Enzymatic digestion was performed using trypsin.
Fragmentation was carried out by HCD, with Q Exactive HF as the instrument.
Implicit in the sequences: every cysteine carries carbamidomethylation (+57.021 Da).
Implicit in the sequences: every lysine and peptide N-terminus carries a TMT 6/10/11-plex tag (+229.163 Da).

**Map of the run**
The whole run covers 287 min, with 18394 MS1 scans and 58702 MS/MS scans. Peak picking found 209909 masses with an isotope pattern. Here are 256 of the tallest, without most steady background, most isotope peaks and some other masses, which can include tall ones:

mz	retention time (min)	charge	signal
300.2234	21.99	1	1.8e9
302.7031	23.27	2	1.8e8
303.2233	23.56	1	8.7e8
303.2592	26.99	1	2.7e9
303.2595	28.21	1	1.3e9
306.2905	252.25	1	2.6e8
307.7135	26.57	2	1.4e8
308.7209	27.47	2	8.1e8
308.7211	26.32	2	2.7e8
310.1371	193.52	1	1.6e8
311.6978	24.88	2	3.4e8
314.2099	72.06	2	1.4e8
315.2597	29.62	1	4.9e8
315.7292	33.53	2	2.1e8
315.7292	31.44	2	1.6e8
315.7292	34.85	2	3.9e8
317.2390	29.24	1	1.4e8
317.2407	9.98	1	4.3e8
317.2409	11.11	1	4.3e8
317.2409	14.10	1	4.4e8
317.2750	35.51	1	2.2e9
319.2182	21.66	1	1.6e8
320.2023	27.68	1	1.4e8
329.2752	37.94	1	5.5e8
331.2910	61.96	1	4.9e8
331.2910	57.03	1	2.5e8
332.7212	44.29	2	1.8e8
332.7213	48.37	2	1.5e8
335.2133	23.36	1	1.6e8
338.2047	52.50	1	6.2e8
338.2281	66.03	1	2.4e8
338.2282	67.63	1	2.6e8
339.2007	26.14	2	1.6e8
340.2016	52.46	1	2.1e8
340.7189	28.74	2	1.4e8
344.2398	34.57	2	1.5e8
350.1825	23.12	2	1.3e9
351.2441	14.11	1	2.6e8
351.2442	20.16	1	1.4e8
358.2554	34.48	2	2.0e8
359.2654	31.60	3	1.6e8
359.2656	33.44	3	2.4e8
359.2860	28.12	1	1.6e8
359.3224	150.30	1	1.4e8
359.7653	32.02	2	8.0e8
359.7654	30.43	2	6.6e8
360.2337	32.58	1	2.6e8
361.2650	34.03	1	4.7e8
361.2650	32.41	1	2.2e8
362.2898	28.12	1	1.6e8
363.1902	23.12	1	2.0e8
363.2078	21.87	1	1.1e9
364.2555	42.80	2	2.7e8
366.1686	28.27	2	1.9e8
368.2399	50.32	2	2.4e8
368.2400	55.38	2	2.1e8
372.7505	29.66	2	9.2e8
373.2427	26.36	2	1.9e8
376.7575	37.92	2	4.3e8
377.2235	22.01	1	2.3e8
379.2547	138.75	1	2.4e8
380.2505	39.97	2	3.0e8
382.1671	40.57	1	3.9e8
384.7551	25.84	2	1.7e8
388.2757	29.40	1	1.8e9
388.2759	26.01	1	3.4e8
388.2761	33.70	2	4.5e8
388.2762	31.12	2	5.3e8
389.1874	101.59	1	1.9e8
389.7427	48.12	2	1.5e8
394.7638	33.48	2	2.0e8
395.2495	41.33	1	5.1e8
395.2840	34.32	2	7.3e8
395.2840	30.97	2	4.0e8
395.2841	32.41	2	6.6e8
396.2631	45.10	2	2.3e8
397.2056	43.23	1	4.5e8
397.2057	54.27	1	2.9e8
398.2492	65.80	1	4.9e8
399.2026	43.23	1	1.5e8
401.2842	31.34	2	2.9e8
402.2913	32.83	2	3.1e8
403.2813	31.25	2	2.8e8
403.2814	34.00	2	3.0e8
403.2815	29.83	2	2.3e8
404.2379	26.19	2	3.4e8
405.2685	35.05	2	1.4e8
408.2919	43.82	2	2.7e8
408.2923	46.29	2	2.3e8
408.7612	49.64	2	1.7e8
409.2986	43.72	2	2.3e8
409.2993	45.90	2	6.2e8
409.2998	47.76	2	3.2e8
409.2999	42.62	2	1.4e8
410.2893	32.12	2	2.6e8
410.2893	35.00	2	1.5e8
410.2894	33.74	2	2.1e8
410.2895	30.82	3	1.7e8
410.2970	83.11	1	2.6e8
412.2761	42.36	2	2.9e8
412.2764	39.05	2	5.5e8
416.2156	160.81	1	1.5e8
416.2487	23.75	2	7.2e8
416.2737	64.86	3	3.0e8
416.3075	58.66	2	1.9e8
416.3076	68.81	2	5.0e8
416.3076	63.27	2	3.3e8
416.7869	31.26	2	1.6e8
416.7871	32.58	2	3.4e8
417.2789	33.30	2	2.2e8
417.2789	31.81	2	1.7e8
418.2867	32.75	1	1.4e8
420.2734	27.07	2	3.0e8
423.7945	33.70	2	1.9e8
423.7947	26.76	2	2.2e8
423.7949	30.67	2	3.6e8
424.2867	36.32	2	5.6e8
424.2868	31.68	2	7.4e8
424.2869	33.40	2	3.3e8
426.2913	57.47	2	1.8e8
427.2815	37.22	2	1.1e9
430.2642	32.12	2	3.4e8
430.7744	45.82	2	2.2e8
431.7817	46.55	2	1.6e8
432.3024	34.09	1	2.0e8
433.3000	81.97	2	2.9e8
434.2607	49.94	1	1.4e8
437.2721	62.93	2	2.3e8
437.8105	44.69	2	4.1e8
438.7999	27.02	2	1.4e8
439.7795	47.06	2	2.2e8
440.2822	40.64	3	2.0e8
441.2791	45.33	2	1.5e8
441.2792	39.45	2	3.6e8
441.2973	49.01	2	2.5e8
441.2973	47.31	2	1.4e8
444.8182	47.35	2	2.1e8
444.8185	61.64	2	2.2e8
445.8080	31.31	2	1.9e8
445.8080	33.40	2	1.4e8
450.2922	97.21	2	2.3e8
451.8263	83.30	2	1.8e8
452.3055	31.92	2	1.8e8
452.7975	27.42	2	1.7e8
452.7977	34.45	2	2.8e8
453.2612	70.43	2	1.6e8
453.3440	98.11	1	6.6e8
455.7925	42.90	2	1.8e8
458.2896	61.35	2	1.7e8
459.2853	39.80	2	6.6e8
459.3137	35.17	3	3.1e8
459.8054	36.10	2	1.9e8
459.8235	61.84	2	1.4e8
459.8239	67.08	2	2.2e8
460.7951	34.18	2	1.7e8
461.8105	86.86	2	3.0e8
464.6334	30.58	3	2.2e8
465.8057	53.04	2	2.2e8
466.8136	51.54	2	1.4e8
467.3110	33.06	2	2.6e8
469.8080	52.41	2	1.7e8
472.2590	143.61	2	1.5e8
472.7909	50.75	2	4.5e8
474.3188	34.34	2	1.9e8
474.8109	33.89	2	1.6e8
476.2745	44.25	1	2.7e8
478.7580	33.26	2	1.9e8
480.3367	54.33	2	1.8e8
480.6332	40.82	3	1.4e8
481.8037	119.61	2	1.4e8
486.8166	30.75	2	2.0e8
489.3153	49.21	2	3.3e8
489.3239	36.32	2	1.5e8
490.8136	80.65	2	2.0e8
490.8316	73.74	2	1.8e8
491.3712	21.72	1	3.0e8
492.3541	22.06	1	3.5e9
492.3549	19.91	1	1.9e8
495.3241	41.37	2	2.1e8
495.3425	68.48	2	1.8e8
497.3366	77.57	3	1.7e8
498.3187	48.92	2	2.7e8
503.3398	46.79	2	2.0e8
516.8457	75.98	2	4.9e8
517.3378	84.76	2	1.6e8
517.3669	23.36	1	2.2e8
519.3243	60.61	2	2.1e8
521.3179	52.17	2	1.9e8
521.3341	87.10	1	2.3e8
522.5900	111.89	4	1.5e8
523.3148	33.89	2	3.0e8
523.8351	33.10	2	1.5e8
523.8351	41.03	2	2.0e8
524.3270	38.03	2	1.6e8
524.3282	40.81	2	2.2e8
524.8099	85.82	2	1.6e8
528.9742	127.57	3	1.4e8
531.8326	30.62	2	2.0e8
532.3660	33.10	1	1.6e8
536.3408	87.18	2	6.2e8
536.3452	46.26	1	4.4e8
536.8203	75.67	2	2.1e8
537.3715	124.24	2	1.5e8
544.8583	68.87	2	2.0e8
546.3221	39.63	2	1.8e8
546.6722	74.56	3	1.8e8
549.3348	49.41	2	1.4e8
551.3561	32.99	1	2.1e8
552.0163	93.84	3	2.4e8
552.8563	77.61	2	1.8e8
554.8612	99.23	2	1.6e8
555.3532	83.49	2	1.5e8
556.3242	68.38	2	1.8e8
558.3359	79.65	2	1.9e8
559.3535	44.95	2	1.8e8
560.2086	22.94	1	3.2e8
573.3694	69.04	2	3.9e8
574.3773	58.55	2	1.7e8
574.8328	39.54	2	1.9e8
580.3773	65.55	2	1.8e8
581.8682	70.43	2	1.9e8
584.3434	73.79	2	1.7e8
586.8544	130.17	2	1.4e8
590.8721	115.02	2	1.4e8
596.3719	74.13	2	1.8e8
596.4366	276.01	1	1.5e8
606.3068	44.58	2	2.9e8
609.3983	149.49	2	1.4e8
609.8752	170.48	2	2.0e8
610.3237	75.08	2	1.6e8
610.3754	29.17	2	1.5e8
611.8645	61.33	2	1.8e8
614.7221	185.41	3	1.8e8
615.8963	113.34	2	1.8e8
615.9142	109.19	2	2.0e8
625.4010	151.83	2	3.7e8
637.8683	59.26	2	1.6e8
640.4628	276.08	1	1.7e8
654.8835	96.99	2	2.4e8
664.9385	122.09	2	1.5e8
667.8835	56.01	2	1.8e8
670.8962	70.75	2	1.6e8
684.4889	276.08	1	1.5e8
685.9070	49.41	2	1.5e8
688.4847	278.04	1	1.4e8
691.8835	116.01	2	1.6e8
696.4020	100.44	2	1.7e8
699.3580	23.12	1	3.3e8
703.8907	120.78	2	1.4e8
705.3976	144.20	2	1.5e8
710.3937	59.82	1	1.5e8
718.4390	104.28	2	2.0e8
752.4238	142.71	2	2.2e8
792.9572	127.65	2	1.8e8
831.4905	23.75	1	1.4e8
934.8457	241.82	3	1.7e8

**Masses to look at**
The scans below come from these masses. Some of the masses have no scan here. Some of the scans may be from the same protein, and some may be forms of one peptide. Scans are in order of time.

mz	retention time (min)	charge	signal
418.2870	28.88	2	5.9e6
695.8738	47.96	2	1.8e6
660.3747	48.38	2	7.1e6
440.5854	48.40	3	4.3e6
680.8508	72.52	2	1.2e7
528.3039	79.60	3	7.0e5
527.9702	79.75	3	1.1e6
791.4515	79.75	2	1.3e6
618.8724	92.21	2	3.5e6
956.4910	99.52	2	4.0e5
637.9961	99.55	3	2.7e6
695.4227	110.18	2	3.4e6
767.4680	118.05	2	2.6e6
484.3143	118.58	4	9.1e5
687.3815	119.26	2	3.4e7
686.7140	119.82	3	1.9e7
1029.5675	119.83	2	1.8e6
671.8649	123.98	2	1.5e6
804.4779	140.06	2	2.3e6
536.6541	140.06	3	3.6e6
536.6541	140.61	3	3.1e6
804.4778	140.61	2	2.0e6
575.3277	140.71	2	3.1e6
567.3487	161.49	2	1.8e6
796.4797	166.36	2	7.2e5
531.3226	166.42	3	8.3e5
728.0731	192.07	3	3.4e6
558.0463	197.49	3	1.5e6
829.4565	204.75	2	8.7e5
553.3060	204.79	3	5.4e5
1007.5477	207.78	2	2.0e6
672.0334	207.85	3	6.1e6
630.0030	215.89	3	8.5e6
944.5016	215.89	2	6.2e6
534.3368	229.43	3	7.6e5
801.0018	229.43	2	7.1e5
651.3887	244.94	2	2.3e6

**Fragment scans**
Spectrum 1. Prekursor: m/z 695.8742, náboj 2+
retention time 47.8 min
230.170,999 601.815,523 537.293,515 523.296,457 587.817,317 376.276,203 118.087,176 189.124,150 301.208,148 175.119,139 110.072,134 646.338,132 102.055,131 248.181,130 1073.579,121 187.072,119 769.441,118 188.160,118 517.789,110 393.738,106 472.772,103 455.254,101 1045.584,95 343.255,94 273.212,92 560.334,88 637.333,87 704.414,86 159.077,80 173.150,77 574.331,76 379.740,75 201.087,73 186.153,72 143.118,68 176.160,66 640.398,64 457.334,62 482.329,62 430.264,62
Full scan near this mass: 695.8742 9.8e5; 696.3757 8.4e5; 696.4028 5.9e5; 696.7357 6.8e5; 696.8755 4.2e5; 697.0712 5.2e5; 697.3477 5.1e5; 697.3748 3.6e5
Best match: IRTGETGEEAV
Confidence: very high
Alternative assignments: none close
Fragment assignments: [(230.17, "whole tag"), (601.82, "b9^2"), (537.29, "b8^2"), (118.09, "y1"), (189.12, "y2"), (102.06, "E immonium"), (1073.58, "b8"), (769.44, "b5-NH3"), (393.74, "b5^2"), (472.77, "b7^2"), (1045.58, "a8"), (343.26, "b1"), (637.33, "b10^2"), (640.40, "b4-NH3"), (482.33, "b2-NH3")]

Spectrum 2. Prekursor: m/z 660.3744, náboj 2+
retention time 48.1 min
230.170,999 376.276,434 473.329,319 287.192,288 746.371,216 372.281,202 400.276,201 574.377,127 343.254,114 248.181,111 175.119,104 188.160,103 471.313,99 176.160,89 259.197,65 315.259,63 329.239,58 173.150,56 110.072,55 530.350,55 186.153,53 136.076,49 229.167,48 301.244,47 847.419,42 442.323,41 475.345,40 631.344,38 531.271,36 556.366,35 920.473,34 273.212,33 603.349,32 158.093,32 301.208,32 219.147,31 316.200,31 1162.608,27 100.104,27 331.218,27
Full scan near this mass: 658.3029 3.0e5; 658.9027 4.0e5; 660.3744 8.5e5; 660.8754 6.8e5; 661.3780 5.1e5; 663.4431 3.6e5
Best match: GIACDTPK
Confidence: very high
Alternative assignments: none close
Fragment assignments: [(230.17, "whole tag"), (376.28, "y1"), (473.33, "y2"), (287.19, "b1"), (746.37, "b5"), (372.28, "a2"), (400.28, "b2"), (574.38, "y3"), (471.31, "b3"), (259.20, "a1"), (847.42, "b6"), (631.34, "b4"), (556.37, "y3-H2O"), (920.47, "y6"), (603.35, "a4")]

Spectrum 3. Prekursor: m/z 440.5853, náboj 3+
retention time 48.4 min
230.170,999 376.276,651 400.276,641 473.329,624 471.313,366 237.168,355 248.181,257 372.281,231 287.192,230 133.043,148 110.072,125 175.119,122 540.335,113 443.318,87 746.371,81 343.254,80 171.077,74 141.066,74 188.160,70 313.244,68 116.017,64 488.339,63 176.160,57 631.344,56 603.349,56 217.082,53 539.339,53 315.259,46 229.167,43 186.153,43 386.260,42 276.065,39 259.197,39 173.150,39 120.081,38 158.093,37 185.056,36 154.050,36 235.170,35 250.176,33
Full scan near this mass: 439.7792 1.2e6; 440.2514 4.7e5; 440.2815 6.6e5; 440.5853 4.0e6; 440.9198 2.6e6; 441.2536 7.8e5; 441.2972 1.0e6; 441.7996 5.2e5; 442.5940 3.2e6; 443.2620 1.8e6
The same neutral mass as scan 2, in a different charge state and at about the same time. Shared peaks include that scan's b1, b2, b3, b4, b5, y1 and y2.
Best match: GIACDTPK
Confidence: very high
Alternative assignments: none close
Fragment assignments: [(230.17, "whole tag"), (376.28, "y1"), (400.28, "b2"), (473.33, "y2"), (471.31, "b3"), (237.17, "y2^2"), (372.28, "a2"), (287.19, "b1"), (133.04, "C(cam) immonium"), (443.32, "a3"), (746.37, "b5"), (631.34, "b4"), (603.35, "a4"), (217.08, "int. DT"), (276.07, "int. CD"), (259.20, "a1")]

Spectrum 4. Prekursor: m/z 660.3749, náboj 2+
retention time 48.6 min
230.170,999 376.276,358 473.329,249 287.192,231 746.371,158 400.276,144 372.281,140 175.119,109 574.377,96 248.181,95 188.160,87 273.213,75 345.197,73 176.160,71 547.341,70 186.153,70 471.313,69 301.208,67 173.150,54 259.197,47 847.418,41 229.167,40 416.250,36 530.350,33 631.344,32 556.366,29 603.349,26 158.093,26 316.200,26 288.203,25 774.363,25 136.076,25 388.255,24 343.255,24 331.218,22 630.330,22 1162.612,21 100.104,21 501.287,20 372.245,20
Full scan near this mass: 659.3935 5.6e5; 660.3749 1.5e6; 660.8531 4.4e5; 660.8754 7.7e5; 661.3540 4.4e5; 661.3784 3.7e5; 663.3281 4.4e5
The same precursor as scan 2. The peaks in common include that scan's b2, b3, b4, b5, b6, y1, y2 and y3.
Best match: GIACDTPK
Confidence: very high
Alternative assignments: none close
Fragment assignments: [(230.17, "whole tag"), (376.28, "y1"), (473.33, "y2"), (287.19, "b1"), (746.37, "b5"), (400.28, "b2"), (372.28, "a2"), (574.38, "y3"), (471.31, "b3"), (259.20, "a1"), (847.42, "b6"), (631.34, "b4"), (556.37, "y3-H2O"), (603.35, "a4")]

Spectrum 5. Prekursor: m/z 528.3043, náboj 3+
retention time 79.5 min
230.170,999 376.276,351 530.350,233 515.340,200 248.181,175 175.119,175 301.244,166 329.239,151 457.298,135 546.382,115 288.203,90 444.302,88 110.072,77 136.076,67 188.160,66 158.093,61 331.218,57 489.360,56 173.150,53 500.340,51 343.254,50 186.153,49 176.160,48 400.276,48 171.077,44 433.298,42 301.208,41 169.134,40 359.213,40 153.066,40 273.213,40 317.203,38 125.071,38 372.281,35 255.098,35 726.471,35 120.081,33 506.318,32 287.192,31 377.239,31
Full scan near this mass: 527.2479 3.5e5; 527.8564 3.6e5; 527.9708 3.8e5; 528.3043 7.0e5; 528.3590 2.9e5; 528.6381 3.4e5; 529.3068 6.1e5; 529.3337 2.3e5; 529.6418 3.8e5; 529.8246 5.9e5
Best match: TIAM(+15.99)GSTEGLK as its M+1 isotope
Confidence: very high
Alternative assignments: none close
Fragment assignments: [(230.17, "whole tag"), (376.28, "y1"), (515.34, "b3"), (546.38, "y3"), (444.30, "b2"), (331.22, "b1"), (489.36, "y2")]

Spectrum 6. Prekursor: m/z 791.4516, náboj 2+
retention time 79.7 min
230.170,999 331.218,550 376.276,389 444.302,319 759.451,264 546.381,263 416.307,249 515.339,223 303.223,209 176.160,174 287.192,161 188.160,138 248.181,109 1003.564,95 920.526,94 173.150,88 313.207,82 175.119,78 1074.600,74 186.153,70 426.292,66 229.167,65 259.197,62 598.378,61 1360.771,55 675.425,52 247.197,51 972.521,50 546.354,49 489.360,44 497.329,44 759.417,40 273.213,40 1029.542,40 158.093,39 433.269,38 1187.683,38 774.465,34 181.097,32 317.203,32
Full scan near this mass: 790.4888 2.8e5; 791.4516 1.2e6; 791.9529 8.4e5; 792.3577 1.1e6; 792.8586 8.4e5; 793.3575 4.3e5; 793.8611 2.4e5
Best match: TIAM(+15.99)GSTEGLK
Confidence: very high
Alternative assignments: none close
Fragment assignments: [(230.17, "whole tag"), (331.22, "b1"), (376.28, "y1"), (444.30, "b2"), (759.45, "y5-NH3"), (546.38, "y3"), (416.31, "a2"), (515.34, "b3"), (303.22, "a1"), (1003.56, "y8-CH4SO"), (920.53, "y7"), (1074.60, "y9-CH4SO"), (426.29, "b2-H2O"), (598.38, "b4-CH4SO"), (675.43, "y4"), (972.52, "b8-CH4SO"), (489.36, "y2"), (497.33, "b3-H2O"), (1029.54, "b9-CH4SO"), (1187.68, "y10-CH4SO")]

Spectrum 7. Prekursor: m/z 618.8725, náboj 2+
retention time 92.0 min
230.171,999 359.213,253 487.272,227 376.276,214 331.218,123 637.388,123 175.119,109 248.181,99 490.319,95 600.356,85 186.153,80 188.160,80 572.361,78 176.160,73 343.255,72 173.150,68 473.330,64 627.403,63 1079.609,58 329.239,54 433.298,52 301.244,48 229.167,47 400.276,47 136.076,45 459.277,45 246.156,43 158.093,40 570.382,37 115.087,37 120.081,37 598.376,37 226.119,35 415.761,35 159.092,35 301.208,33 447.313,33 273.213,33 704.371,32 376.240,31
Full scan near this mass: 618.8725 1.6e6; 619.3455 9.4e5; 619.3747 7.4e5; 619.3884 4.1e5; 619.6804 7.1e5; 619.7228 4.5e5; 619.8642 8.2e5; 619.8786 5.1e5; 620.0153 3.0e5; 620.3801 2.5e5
Best match: EQIFGGK
Confidence: very high
Alternative assignments: none close
Fragment assignments: [(230.17, "whole tag"), (359.21, "b1"), (487.27, "b2"), (376.28, "y1"), (331.22, "a1"), (637.39, "y4"), (490.32, "y3"), (600.36, "b3"), (572.36, "a3"), (433.30, "y2"), (459.28, "a2"), (120.08, "F immonium")]

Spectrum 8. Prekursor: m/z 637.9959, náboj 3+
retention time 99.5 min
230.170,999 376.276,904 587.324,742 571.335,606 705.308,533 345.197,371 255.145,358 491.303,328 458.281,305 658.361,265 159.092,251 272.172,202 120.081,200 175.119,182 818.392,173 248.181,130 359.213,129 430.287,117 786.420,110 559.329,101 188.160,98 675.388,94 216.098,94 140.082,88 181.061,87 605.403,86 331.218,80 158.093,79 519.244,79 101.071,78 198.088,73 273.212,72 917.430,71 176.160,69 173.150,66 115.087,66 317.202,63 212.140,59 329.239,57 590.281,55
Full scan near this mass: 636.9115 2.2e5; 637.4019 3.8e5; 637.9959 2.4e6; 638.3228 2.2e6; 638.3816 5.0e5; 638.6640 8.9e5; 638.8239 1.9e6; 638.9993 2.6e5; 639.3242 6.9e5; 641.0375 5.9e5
Best match: DLEAQSQDGTFDK
Confidence: very high
Alternative assignments: none close
Fragment assignments: [(230.17, "whole tag"), (376.28, "y1"), (587.32, "b3"), (345.20, "b1"), (491.30, "y2"), (458.28, "b2"), (658.36, "b4"), (120.08, "F immonium"), (430.29, "a2"), (786.42, "b5"), (559.33, "a3"), (216.10, "int. QS"), (101.07, "Q immonium"), (198.09, "int. QS-H2O"), (317.20, "a1")]

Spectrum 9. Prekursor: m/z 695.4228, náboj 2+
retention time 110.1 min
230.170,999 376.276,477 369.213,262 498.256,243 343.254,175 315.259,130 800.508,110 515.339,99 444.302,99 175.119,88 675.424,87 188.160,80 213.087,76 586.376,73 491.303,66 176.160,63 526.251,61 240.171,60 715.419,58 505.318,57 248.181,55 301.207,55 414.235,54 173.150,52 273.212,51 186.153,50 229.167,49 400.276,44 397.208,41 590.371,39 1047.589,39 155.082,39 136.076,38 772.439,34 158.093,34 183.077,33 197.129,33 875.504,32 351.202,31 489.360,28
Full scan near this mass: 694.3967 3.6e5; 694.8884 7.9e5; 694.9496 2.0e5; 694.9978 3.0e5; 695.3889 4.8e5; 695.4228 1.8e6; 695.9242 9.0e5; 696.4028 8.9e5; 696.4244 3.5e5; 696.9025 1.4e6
Best match: LTAAEGLEK
Confidence: very high
Alternative assignments: none close
Fragment assignments: [(230.17, "whole tag"), (376.28, "y1"), (343.25, "b1"), (315.26, "a1"), (515.34, "b3"), (444.30, "b2"), (675.42, "y4"), (586.38, "b4"), (715.42, "b5"), (505.32, "y2"), (1047.59, "y8"), (772.44, "b6"), (875.50, "y6")]

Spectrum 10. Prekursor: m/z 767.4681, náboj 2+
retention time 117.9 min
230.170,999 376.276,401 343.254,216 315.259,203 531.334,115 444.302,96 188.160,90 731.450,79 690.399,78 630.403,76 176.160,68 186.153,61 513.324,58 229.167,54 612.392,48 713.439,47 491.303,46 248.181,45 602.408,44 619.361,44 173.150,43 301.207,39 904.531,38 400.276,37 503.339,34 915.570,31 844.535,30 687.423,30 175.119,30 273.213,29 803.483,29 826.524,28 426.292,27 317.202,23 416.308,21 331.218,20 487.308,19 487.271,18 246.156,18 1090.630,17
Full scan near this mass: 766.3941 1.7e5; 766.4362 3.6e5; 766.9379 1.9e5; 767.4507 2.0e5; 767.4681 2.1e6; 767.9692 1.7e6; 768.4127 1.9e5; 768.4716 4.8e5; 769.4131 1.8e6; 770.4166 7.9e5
Best match: TTSVIIAQDK
Confidence: low
Alternative assignments: TTVSIIAQDK, very low
The peaks leave doubt about the order of one residue pair.
Fragment assignments, taking the likeliest candidate: [(230.17, "whole tag"), (376.28, "y1"), (731.45, "b5"), (690.40, "y4"), (713.44, "b5-H2O"), (491.30, "y2"), (619.36, "y3"), (915.57, "b7"), (844.54, "b6"), (803.48, "y5"), (826.52, "b6-H2O"), (331.22, "b1")]

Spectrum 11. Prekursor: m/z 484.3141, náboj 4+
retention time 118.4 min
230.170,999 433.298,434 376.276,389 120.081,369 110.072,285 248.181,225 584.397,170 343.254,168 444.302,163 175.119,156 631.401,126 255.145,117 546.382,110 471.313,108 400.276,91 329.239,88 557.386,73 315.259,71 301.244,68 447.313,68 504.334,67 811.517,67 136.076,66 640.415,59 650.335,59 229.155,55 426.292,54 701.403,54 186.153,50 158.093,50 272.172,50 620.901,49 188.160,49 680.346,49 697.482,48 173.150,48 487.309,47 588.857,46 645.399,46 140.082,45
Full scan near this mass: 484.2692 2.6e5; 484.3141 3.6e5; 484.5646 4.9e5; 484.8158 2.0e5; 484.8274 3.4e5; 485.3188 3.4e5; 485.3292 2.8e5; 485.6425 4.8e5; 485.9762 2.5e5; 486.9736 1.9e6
Best match: ITIHTARPGIVIGK
Confidence: very high
Alternative assignments: none close
Fragment assignments: [(230.17, "whole tag"), (433.30, "y2"), (376.28, "y1"), (110.07, "H immonium"), (343.25, "b1"), (444.30, "b2"), (546.38, "y3"), (557.39, "b3"), (315.26, "a1"), (426.29, "b2-H2O"), (620.90, "y10^2"), (588.86, "b9^2"), (645.40, "b10^2")]

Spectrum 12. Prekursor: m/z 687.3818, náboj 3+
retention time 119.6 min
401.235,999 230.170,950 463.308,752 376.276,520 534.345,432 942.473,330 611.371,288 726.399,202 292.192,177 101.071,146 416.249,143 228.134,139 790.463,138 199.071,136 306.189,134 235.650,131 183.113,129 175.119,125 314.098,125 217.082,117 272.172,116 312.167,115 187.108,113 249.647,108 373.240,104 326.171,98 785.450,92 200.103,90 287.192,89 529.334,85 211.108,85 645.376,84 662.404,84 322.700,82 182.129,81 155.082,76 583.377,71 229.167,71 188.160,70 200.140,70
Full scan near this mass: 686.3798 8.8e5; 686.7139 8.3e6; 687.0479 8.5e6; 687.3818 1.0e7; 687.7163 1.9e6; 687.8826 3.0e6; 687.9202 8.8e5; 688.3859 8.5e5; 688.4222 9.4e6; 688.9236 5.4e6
Best match: GNPLDTDVQVGAQASK as its M+2 isotope
Confidence: very high
Alternative assignments: none close
Fragment assignments: [(401.24, "b2"), (230.17, "whole tag"), (463.31, "y2"), (376.28, "y1"), (534.35, "y3"), (942.47, "b7"), (611.37, "b4"), (726.40, "b5"), (101.07, "Q immonium"), (228.13, "int. VQ"), (790.46, "y6"), (199.07, "int. DT-H2O"), (217.08, "int. DT"), (373.24, "a2"), (326.17, "int. PLD"), (200.10, "int. AQ"), (287.19, "b1"), (645.38, "y4-NH3"), (662.40, "y4"), (322.70, "y4-H2O^2"), (583.38, "a4"), (200.14, "int. VQ-CO")]

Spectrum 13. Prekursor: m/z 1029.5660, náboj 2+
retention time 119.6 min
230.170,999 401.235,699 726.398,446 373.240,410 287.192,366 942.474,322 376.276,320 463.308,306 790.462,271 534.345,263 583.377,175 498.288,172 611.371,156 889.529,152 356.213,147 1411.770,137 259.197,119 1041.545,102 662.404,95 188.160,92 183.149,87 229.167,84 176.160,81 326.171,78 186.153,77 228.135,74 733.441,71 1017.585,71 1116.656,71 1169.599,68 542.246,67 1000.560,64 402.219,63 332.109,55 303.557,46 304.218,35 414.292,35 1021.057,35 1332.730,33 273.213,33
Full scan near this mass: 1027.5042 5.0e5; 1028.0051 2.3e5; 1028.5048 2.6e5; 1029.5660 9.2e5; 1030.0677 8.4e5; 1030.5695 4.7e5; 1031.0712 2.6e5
Best match: GNPLDTDVQVGAQASK
Confidence: very high
Alternative assignments: none close
Fragment assignments: [(230.17, "whole tag"), (401.24, "b2"), (726.40, "b5"), (373.24, "a2"), (287.19, "b1"), (942.47, "b7"), (376.28, "y1"), (463.31, "y2"), (790.46, "y6"), (534.35, "y3"), (583.38, "a4"), (498.29, "b3"), (611.37, "b4"), (889.53, "y7"), (259.20, "a1"), (1041.55, "b8"), (662.40, "y4"), (326.17, "int. PLD"), (228.14, "int. VQ"), (733.44, "y5"), (1017.59, "y8"), (1116.66, "y9"), (1169.60, "b9"), (542.25, "int. PLDTD"), (1000.56, "y8-NH3"), (332.11, "int. DTD"), (1021.06, "p-NH3^2"), (1332.73, "y11")]

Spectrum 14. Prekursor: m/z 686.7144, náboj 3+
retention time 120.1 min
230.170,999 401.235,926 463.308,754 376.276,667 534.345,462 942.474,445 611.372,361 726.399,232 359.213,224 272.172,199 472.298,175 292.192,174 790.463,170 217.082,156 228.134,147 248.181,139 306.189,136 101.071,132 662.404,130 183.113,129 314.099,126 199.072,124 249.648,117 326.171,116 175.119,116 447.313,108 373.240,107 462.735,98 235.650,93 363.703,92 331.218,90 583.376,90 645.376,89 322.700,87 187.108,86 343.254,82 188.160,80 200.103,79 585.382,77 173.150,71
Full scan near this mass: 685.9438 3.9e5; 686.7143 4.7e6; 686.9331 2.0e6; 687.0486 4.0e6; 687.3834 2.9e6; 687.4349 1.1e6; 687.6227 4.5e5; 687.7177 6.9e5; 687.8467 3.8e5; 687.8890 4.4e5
The same neutral mass as scan 13, in a different charge state and at about the same time. The peaks in common include that scan's b4, b5, b7, y1, y2, y3, y4 and y6.
Best match: GNPLDTDVQVGAQASK
Confidence: very high
Alternative assignments: none close
Fragment assignments: [(230.17, "whole tag"), (401.24, "b2"), (463.31, "y2"), (376.28, "y1"), (534.35, "y3"), (942.47, "b7"), (611.37, "b4"), (726.40, "b5"), (790.46, "y6"), (217.08, "int. DT"), (228.13, "int. VQ"), (101.07, "Q immonium"), (662.40, "y4"), (199.07, "int. DT-H2O"), (326.17, "int. PLD"), (373.24, "a2"), (583.38, "a4"), (645.38, "y4-NH3"), (322.70, "y4-H2O^2"), (200.10, "int. AQ")]

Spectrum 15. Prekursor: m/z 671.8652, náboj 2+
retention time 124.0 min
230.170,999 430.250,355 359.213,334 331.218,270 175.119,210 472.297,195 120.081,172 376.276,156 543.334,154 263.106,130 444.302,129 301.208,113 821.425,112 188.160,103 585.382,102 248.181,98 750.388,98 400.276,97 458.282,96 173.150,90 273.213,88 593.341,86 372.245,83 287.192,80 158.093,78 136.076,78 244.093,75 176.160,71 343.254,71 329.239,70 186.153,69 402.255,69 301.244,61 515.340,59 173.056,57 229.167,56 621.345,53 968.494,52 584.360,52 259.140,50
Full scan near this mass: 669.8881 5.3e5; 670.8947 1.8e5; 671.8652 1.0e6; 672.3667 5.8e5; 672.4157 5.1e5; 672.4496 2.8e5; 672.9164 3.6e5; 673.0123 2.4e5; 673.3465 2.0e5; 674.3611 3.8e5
Best match: EVYEAFVTR
Confidence: very high
Alternative assignments: none close
Fragment assignments: [(230.17, "whole tag"), (359.21, "b1"), (331.22, "a1"), (175.12, "y1"), (120.08, "F immonium"), (821.43, "b5"), (750.39, "b4"), (458.28, "b2"), (593.34, "y5"), (158.09, "y1-NH3"), (136.08, "Y immonium"), (621.35, "b3"), (968.49, "b6"), (259.14, "y2-NH3")]

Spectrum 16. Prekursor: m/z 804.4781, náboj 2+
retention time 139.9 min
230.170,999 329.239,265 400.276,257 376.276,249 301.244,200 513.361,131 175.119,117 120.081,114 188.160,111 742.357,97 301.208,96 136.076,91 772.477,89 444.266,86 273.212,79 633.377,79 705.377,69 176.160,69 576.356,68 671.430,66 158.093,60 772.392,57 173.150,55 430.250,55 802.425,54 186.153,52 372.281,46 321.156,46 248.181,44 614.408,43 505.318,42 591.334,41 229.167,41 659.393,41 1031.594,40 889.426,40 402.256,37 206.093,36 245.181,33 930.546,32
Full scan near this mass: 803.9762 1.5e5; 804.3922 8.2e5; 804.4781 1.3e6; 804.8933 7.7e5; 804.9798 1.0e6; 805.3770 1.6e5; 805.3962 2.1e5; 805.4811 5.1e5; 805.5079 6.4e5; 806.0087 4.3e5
Best match: VALTGLTM(+15.99)AEK
Confidence: very high
Alternative assignments: none close
Fragment assignments: [(230.17, "whole tag"), (329.24, "b1"), (400.28, "b2"), (376.28, "y1"), (301.24, "a1"), (513.36, "b3"), (772.48, "p-CH4SO^2"), (705.38, "y4-H2O"), (576.36, "y3"), (671.43, "b5"), (372.28, "a2"), (614.41, "b4"), (505.32, "y2"), (659.39, "y4-CH4SO"), (1031.59, "y8-CH4SO"), (930.55, "y7-CH4SO")]

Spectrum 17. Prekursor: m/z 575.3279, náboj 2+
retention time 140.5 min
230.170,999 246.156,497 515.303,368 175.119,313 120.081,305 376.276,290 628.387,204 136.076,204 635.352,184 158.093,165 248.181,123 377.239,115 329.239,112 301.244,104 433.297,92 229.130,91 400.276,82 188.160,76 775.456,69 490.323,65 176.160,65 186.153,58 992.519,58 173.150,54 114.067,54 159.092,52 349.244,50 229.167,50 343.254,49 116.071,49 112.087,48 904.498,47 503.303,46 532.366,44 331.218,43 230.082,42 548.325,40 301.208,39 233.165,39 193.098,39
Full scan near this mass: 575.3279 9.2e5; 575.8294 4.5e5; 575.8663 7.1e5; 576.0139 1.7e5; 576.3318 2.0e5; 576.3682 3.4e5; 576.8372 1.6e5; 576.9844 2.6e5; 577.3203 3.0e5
Best match: VADLFEAR
Confidence: very high
Alternative assignments: none close
Fragment assignments: [(230.17, "whole tag"), (246.16, "y2"), (515.30, "b3"), (175.12, "y1"), (120.08, "F immonium"), (628.39, "b4"), (635.35, "y5"), (158.09, "y1-NH3"), (329.24, "b1"), (301.24, "a1"), (229.13, "y2-NH3"), (400.28, "b2"), (775.46, "b5"), (112.09, "R-NH3 immonium"), (904.50, "b6")]

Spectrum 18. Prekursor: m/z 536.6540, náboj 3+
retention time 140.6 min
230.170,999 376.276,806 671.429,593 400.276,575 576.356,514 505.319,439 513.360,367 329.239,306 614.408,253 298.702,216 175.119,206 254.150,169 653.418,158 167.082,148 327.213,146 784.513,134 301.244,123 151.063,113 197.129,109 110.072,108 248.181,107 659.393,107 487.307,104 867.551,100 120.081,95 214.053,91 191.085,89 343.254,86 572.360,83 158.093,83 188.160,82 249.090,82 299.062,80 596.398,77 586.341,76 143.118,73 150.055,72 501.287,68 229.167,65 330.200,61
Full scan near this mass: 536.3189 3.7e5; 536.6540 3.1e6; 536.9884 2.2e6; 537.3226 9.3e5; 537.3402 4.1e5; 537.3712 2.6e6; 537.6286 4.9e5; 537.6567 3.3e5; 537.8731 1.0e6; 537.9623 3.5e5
The same neutral mass as scan 16, at another charge. The peaks in common include scan 16's b1, b2, b3, b4, b5, y1, y2 and y3.
Best match: VALTGLTM(+15.99)AEK
Confidence: very high
Alternative assignments: none close
Fragment assignments: [(230.17, "whole tag"), (376.28, "y1"), (671.43, "b5"), (400.28, "b2"), (576.36, "y3"), (505.32, "y2"), (513.36, "b3"), (329.24, "b1"), (614.41, "b4"), (653.42, "b5-H2O"), (784.51, "b6"), (301.24, "a1"), (659.39, "y4-CH4SO"), (487.31, "y2-H2O"), (867.55, "b7-H2O"), (249.09, "int. TM(+15.99)"), (596.40, "b4-H2O")]

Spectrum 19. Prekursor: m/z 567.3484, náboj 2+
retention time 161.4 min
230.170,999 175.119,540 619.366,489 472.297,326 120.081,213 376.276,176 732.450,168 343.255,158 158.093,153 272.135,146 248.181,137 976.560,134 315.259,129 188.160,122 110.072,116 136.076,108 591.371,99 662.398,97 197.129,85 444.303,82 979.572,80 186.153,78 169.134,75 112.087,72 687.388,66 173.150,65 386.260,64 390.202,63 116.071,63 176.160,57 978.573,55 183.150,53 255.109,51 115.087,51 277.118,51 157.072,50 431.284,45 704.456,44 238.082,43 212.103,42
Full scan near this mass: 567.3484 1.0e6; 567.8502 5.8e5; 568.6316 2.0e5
Best match: LEFIINR
Confidence: high
Alternative assignments: none close
Fragment assignments: [(230.17, "whole tag"), (175.12, "y1"), (619.37, "b3"), (472.30, "b2"), (120.08, "F immonium"), (732.45, "b4"), (343.26, "b1"), (158.09, "y1-NH3"), (272.14, "y2-NH3"), (315.26, "a1"), (591.37, "a3"), (662.40, "y5"), (444.30, "a2"), (112.09, "R-NH3 immonium"), (390.20, "int. EFI"), (277.12, "int. EF"), (704.46, "a4")]

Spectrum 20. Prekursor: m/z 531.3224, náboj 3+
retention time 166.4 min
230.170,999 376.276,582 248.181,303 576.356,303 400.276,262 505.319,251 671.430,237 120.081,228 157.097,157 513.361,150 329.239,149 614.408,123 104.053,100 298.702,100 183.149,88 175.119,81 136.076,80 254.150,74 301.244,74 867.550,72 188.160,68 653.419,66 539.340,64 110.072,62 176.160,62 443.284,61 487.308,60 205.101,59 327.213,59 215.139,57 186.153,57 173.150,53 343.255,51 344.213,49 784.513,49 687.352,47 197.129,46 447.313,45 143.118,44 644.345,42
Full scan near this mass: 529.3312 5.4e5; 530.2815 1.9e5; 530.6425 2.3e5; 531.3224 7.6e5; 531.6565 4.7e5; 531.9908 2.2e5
Against scan 18, the neutral mass is about 15.99 Da lighter. Recurring here: that scan's b2, b3, b4, b5, b6, y1, y2 and y3.
Best match: VALTGLTMAEK
Confidence: very high
Alternative assignments: none close
Fragment assignments: [(230.17, "whole tag"), (376.28, "y1"), (576.36, "y3"), (400.28, "b2"), (505.32, "y2"), (671.43, "b5"), (513.36, "b3"), (329.24, "b1"), (614.41, "b4"), (104.05, "M immonium"), (301.24, "a1"), (867.55, "b7-H2O"), (653.42, "b5-H2O"), (487.31, "y2-H2O"), (215.14, "int. LT"), (784.51, "b6"), (197.13, "int. LT-H2O")]

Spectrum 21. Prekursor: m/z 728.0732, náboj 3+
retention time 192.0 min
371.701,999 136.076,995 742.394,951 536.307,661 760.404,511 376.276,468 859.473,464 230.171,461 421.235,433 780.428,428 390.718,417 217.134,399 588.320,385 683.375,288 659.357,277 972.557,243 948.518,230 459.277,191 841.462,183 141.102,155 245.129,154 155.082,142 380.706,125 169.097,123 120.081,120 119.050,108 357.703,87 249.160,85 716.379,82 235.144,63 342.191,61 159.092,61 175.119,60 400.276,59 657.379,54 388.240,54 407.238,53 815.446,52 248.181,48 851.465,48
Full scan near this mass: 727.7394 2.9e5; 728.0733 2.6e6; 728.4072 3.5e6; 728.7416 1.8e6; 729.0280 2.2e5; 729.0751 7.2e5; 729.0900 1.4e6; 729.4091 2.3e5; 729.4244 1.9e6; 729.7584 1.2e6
Best match: TGAEATVIYVPAPFCK
Confidence: very high
Alternative assignments: none close
Fragment assignments: [(136.08, "Y immonium"), (742.39, "b6-H2O"), (536.31, "y2"), (760.40, "b6"), (376.28, "y1"), (859.47, "b7"), (230.17, "whole tag"), (780.43, "y4"), (390.72, "y4^2"), (217.13, "int. PF-CO"), (588.32, "b4"), (683.38, "y3"), (659.36, "b5"), (972.56, "b8"), (948.52, "y6"), (459.28, "b3"), (841.46, "b7-H2O"), (141.10, "int. PA-CO"), (245.13, "int. PF"), (169.10, "int. PA"), (120.08, "F immonium"), (342.19, "y3^2"), (388.24, "b2"), (851.47, "y5")]

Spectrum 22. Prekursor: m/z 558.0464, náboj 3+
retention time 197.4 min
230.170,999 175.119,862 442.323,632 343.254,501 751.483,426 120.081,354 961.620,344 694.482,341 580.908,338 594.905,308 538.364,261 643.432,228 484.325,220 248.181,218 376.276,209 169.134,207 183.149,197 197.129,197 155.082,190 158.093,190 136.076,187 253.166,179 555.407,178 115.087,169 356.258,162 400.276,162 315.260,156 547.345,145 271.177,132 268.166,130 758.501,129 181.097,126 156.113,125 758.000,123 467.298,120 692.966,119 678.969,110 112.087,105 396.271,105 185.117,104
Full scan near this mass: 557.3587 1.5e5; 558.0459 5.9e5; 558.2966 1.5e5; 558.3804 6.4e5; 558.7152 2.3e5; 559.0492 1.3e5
Best match: LVLRPLPGLPVIR
Confidence: very high
Alternative assignments: none close
Fragment assignments: [(230.17, "whole tag"), (175.12, "y1"), (442.32, "b2"), (343.25, "b1"), (751.48, "y7"), (961.62, "y9"), (694.48, "b4-NH3"), (594.91, "b9^2"), (538.36, "b8^2"), (643.43, "b10^2"), (484.33, "y4"), (169.13, "int. PV-CO"), (197.13, "int. PV"), (155.08, "int. PG"), (158.09, "y1-NH3"), (555.41, "b3"), (356.26, "b4^2"), (315.26, "a1"), (271.18, "y2-NH3"), (268.17, "int. LPG"), (467.30, "y4-NH3"), (692.97, "b11^2"), (112.09, "R-NH3 immonium"), (396.27, "b5-NH3^2")]

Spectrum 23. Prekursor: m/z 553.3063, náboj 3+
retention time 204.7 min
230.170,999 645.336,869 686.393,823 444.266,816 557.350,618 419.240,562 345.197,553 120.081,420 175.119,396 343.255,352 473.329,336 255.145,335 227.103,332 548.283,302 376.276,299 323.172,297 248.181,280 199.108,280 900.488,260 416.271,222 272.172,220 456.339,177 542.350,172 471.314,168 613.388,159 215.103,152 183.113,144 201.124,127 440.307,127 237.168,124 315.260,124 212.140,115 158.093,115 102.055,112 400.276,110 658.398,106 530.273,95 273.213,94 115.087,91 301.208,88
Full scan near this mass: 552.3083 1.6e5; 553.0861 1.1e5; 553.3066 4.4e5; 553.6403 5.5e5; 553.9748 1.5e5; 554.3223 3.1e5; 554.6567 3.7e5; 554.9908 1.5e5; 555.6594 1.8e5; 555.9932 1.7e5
Best match: DVLDVELPEFPR
Confidence: very high
Alternative assignments: none close
Fragment assignments: [(230.17, "whole tag"), (645.34, "y5"), (444.27, "b2"), (557.35, "b3"), (419.24, "y3"), (345.20, "b1"), (120.08, "F immonium"), (175.12, "y1"), (255.15, "y2-NH3"), (227.10, "int. PE"), (548.28, "y4"), (323.17, "y5^2"), (199.11, "int. PE-CO"), (900.49, "b6"), (416.27, "a2"), (272.17, "y2"), (215.10, "int. DV"), (158.09, "y1-NH3"), (102.06, "E immonium"), (530.27, "y4-H2O")]

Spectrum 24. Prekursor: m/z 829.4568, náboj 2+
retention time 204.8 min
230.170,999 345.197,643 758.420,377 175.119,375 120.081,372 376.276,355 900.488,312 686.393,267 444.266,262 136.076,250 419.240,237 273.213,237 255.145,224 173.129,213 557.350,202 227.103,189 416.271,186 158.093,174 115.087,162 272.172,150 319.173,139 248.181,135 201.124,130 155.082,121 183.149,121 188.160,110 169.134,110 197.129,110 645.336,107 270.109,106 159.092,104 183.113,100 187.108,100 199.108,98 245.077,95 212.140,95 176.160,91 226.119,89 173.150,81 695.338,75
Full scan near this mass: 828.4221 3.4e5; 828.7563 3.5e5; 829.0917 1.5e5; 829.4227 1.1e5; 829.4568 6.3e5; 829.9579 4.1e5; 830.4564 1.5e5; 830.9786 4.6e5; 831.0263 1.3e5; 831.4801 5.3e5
The same neutral mass as scan 23, in a different charge state and at about the same time. Recurring here: that scan's b1, b2, b3, b6, y1, y2, y3 and y5.
Best match: DVLDVELPEFPR
Confidence: very high
Alternative assignments: none close
Fragment assignments: [(230.17, "whole tag"), (345.20, "b1"), (758.42, "y6"), (175.12, "y1"), (120.08, "F immonium"), (900.49, "b6"), (444.27, "b2"), (419.24, "y3"), (255.15, "y2-NH3"), (557.35, "b3"), (227.10, "int. PE"), (416.27, "a2"), (158.09, "y1-NH3"), (272.17, "y2"), (645.34, "y5"), (199.11, "int. PE-CO")]

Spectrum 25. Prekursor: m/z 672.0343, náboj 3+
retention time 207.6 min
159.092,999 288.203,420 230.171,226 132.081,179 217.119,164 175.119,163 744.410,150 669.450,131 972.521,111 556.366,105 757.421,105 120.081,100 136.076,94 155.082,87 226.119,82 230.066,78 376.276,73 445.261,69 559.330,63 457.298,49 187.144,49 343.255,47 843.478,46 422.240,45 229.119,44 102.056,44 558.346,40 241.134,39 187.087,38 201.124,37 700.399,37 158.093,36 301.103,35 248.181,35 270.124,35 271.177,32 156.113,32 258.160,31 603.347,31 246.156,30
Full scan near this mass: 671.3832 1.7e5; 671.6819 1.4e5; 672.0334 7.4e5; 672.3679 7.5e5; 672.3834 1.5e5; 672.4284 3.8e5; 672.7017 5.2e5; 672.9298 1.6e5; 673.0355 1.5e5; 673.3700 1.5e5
Best match: NTIDAVEWVGP(+15.99)ALDLR
Confidence: low
Alternative assignments: none close
Fragment assignments: [(159.09, "W immonium"), (288.20, "y2"), (230.17, "whole tag"), (175.12, "y1"), (744.41, "b5"), (972.52, "b7"), (757.42, "y7"), (445.26, "b2"), (843.48, "b6"), (229.12, "int. ID"), (102.06, "E immonium"), (558.35, "b3"), (201.12, "int. ID-CO"), (700.40, "y6"), (158.09, "y1-NH3"), (271.18, "y2-NH3")]

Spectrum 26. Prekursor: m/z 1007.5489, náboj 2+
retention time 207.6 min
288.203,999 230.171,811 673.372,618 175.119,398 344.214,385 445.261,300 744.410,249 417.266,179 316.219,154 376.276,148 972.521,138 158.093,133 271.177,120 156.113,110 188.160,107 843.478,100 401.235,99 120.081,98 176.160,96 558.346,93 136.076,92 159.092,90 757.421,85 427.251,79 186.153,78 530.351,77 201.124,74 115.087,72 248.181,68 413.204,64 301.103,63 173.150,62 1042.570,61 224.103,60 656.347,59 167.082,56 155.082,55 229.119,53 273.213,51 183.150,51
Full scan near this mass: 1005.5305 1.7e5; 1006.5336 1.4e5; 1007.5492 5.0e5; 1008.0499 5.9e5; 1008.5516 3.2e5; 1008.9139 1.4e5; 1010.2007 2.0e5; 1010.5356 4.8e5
Best match: NTIDAVEWVGP(+15.99)ALDLR
Confidence: low
Alternative assignments: NTIDAVEW(+15.99)VGPALDLR, very low
The site of the modification is ambiguous.
Fragment assignments, taking the likeliest candidate: [(288.20, "y2"), (230.17, "whole tag"), (673.37, "b4"), (175.12, "y1"), (344.21, "b1"), (445.26, "b2"), (744.41, "b5"), (417.27, "a2"), (316.22, "a1"), (972.52, "b7"), (158.09, "y1-NH3"), (271.18, "y2-NH3"), (843.48, "b6"), (558.35, "b3"), (159.09, "W immonium"), (757.42, "y7"), (427.25, "b2-H2O"), (530.35, "a3"), (201.12, "int. ID-CO"), (413.20, "int. P(+15.99)ALD"), (1042.57, "y9"), (656.35, "b4-NH3"), (229.12, "int. ID")]

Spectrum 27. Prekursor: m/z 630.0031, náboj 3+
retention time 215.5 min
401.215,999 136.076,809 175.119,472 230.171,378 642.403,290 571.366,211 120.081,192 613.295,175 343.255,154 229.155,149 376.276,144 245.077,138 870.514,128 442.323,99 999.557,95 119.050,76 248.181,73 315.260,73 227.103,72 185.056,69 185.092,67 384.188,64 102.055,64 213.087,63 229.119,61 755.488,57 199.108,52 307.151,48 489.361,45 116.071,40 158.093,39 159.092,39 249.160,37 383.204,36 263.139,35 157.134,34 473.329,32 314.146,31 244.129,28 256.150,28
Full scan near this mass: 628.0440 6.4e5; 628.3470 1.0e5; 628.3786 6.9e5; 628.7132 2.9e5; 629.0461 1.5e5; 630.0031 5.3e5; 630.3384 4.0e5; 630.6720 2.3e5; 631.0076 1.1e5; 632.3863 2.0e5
Best match: LVEALDDYIPEPER
Confidence: very high
Alternative assignments: none close
Fragment assignments: [(401.22, "y3"), (136.08, "Y immonium"), (175.12, "y1"), (230.17, "whole tag"), (642.40, "b4"), (571.37, "b3"), (343.26, "b1"), (870.51, "b6"), (442.32, "b2"), (315.26, "a1"), (227.10, "int. PE"), (384.19, "y3-NH3"), (102.06, "E immonium"), (229.12, "int. VE"), (755.49, "b5"), (199.11, "int. PE-CO"), (158.09, "y1-NH3"), (383.20, "y3-H2O")]

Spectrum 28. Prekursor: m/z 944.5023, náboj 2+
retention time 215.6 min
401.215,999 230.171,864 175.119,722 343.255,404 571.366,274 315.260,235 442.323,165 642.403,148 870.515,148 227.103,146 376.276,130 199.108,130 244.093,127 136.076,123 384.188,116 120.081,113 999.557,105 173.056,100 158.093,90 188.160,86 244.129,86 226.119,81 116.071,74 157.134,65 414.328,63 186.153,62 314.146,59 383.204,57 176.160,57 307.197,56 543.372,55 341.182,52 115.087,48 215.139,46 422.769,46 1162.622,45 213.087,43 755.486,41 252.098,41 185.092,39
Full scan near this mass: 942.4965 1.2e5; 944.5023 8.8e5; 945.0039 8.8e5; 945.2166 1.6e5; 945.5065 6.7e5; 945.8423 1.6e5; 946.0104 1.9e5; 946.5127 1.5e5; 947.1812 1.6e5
The same neutral mass as scan 27, in a different charge state and at about the same time. The peaks in common include that scan's b1, b2, b3, b4, b5, b6, y1 and y3.
Best match: LVEALDDYIPEPER
Confidence: very high
Alternative assignments: none close
Fragment assignments: [(401.22, "y3"), (230.17, "whole tag"), (175.12, "y1"), (343.26, "b1"), (571.37, "b3"), (315.26, "a1"), (442.32, "b2"), (642.40, "b4"), (870.52, "b6"), (227.10, "int. PE"), (199.11, "int. PE-CO"), (136.08, "Y immonium"), (384.19, "y3-NH3"), (158.09, "y1-NH3"), (414.33, "a2"), (383.20, "y3-H2O"), (543.37, "a3"), (755.49, "b5")]

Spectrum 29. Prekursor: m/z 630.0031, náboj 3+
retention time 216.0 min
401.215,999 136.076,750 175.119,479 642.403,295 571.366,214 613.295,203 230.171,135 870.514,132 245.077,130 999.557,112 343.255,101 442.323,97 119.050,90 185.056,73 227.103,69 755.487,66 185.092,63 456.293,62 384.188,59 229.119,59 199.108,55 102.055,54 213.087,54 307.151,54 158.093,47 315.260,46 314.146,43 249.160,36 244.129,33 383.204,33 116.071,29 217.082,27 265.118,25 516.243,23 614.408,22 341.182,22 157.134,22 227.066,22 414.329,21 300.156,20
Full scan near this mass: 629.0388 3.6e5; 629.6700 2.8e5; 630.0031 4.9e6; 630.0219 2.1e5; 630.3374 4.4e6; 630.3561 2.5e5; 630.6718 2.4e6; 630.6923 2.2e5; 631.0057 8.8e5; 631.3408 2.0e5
Same precursor as scan 27. Recurring here: scan 27's b1, b2, b3, b4, b5, b6, y1 and y3.
Best match: LVEALDDYIPEPER
Confidence: very high
Alternative assignments: none close
Fragment assignments: [(401.22, "y3"), (136.08, "Y immonium"), (175.12, "y1"), (642.40, "b4"), (571.37, "b3"), (230.17, "whole tag"), (870.51, "b6"), (343.26, "b1"), (442.32, "b2"), (227.10, "int. PE"), (755.49, "b5"), (384.19, "y3-NH3"), (229.12, "int. VE"), (199.11, "int. PE-CO"), (102.06, "E immonium"), (158.09, "y1-NH3"), (315.26, "a1"), (383.20, "y3-H2O"), (614.41, "a4"), (414.33, "a2"), (300.16, "int. VEA")]

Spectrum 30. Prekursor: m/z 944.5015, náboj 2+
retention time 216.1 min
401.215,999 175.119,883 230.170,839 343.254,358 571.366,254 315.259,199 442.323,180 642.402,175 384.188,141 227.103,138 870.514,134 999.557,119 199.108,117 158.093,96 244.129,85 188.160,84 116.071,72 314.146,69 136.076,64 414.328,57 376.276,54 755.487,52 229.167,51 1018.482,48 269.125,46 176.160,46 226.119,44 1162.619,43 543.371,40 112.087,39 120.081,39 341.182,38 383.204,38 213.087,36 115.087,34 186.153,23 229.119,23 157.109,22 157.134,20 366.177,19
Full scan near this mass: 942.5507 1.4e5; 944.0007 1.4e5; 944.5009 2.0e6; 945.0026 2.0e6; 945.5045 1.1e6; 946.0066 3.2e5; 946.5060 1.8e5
The same neutral mass as scan 27, at another charge. Recurring here: that scan's b1, b2, b3, b4, b5, b6, y1 and y3.
Best match: LVEALDDYIPEPER
Confidence: very high
Alternative assignments: none close
Fragment assignments: [(401.22, "y3"), (175.12, "y1"), (230.17, "whole tag"), (343.25, "b1"), (571.37, "b3"), (315.26, "a1"), (442.32, "b2"), (642.40, "b4"), (384.19, "y3-NH3"), (227.10, "int. PE"), (870.51, "b6"), (199.11, "int. PE-CO"), (158.09, "y1-NH3"), (136.08, "Y immonium"), (414.33, "a2"), (755.49, "b5"), (1018.48, "y8"), (543.37, "a3"), (112.09, "R-NH3 immonium"), (383.20, "y3-H2O"), (229.12, "int. VE"), (157.11, "y1-H2O")]

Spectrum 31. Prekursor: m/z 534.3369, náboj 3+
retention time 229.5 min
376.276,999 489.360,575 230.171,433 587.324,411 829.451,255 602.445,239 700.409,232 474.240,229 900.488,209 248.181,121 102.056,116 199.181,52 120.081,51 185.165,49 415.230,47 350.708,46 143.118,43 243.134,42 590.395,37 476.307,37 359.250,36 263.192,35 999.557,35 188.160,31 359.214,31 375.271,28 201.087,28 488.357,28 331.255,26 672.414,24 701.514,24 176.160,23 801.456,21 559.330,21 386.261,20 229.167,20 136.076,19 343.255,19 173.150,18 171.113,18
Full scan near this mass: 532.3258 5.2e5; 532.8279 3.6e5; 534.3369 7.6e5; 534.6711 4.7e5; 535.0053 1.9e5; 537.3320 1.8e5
Best match: EDILEAVLLK
Confidence: very high
Alternative assignments: none close
Fragment assignments: [(376.28, "y1"), (489.36, "y2"), (230.17, "whole tag"), (587.32, "b3"), (829.45, "b5"), (602.45, "y3"), (700.41, "b4"), (474.24, "b2"), (900.49, "b6"), (102.06, "E immonium"), (143.12, "int. AV-CO"), (243.13, "int. LE"), (359.25, "y1-NH3"), (999.56, "b7"), (359.21, "b1"), (201.09, "int. EA"), (672.41, "a4"), (701.51, "y4"), (801.46, "a5"), (559.33, "a3"), (171.11, "int. AV")]

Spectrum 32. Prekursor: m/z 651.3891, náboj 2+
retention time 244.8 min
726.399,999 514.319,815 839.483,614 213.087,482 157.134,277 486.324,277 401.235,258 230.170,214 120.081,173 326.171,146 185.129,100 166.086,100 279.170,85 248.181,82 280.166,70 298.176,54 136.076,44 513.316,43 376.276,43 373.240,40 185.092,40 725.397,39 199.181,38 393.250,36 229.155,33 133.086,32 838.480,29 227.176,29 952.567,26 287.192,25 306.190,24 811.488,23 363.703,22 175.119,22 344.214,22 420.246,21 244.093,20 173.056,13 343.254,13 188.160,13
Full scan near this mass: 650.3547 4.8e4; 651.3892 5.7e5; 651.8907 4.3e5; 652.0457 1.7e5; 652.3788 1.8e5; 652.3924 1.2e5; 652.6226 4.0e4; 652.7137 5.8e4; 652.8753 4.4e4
Best match: GGGIPDLIAIF
Confidence: very high
Alternative assignments: none close
Fragment assignments: [(726.40, "b6"), (514.32, "b4"), (839.48, "b7"), (213.09, "int. PD"), (157.13, "int. IA-CO"), (486.32, "a4"), (401.24, "b3"), (230.17, "whole tag"), (120.08, "F immonium"), (326.17, "int. IPD"), (185.13, "int. IA"), (166.09, "y1"), (279.17, "y2"), (373.24, "a3"), (185.09, "int. PD-CO"), (199.18, "int. LI-CO"), (227.18, "int. LI"), (952.57, "b8"), (287.19, "b1"), (811.49, "a7"), (344.21, "b2")]

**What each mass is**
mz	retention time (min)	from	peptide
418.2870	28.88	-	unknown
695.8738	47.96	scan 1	IRTGETGEEAV
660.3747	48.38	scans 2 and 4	GIACDTPK
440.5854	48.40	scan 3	GIACDTPK
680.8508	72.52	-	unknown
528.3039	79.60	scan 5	TIAM(+15.99)GSTEGLK as its M+1 isotope
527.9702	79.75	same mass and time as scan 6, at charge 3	TIAM(+15.99)GSTEGLK
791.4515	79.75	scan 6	TIAM(+15.99)GSTEGLK
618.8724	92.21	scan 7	EQIFGGK
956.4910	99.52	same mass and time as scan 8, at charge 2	DLEAQSQDGTFDK
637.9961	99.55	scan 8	DLEAQSQDGTFDK
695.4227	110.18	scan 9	LTAAEGLEK
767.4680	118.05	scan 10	TTSVIIAQDK (uncertain)
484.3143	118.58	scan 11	ITIHTARPGIVIGK
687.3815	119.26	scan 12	GNPLDTDVQVGAQASK as its M+2 isotope
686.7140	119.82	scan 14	GNPLDTDVQVGAQASK
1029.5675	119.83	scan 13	GNPLDTDVQVGAQASK
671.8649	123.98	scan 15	EVYEAFVTR
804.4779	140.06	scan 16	VALTGLTM(+15.99)AEK
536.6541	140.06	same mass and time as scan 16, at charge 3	VALTGLTM(+15.99)AEK
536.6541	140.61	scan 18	VALTGLTM(+15.99)AEK
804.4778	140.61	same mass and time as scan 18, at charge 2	VALTGLTM(+15.99)AEK
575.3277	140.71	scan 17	VADLFEAR
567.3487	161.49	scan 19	LEFIINR
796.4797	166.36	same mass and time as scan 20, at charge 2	VALTGLTMAEK
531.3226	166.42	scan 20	VALTGLTMAEK
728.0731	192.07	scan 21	TGAEATVIYVPAPFCK
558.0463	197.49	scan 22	LVLRPLPGLPVIR
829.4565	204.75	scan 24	DVLDVELPEFPR
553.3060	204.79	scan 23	DVLDVELPEFPR
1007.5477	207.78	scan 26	NTIDAVEWVGP(+15.99)ALDLR (uncertain)
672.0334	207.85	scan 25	NTIDAVEWVGP(+15.99)ALDLR (only a guess)
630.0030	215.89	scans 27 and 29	LVEALDDYIPEPER
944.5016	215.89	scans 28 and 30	LVEALDDYIPEPER
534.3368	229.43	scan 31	EDILEAVLLK
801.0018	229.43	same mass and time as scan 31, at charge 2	EDILEAVLLK
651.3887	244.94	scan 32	GGGIPDLIAIF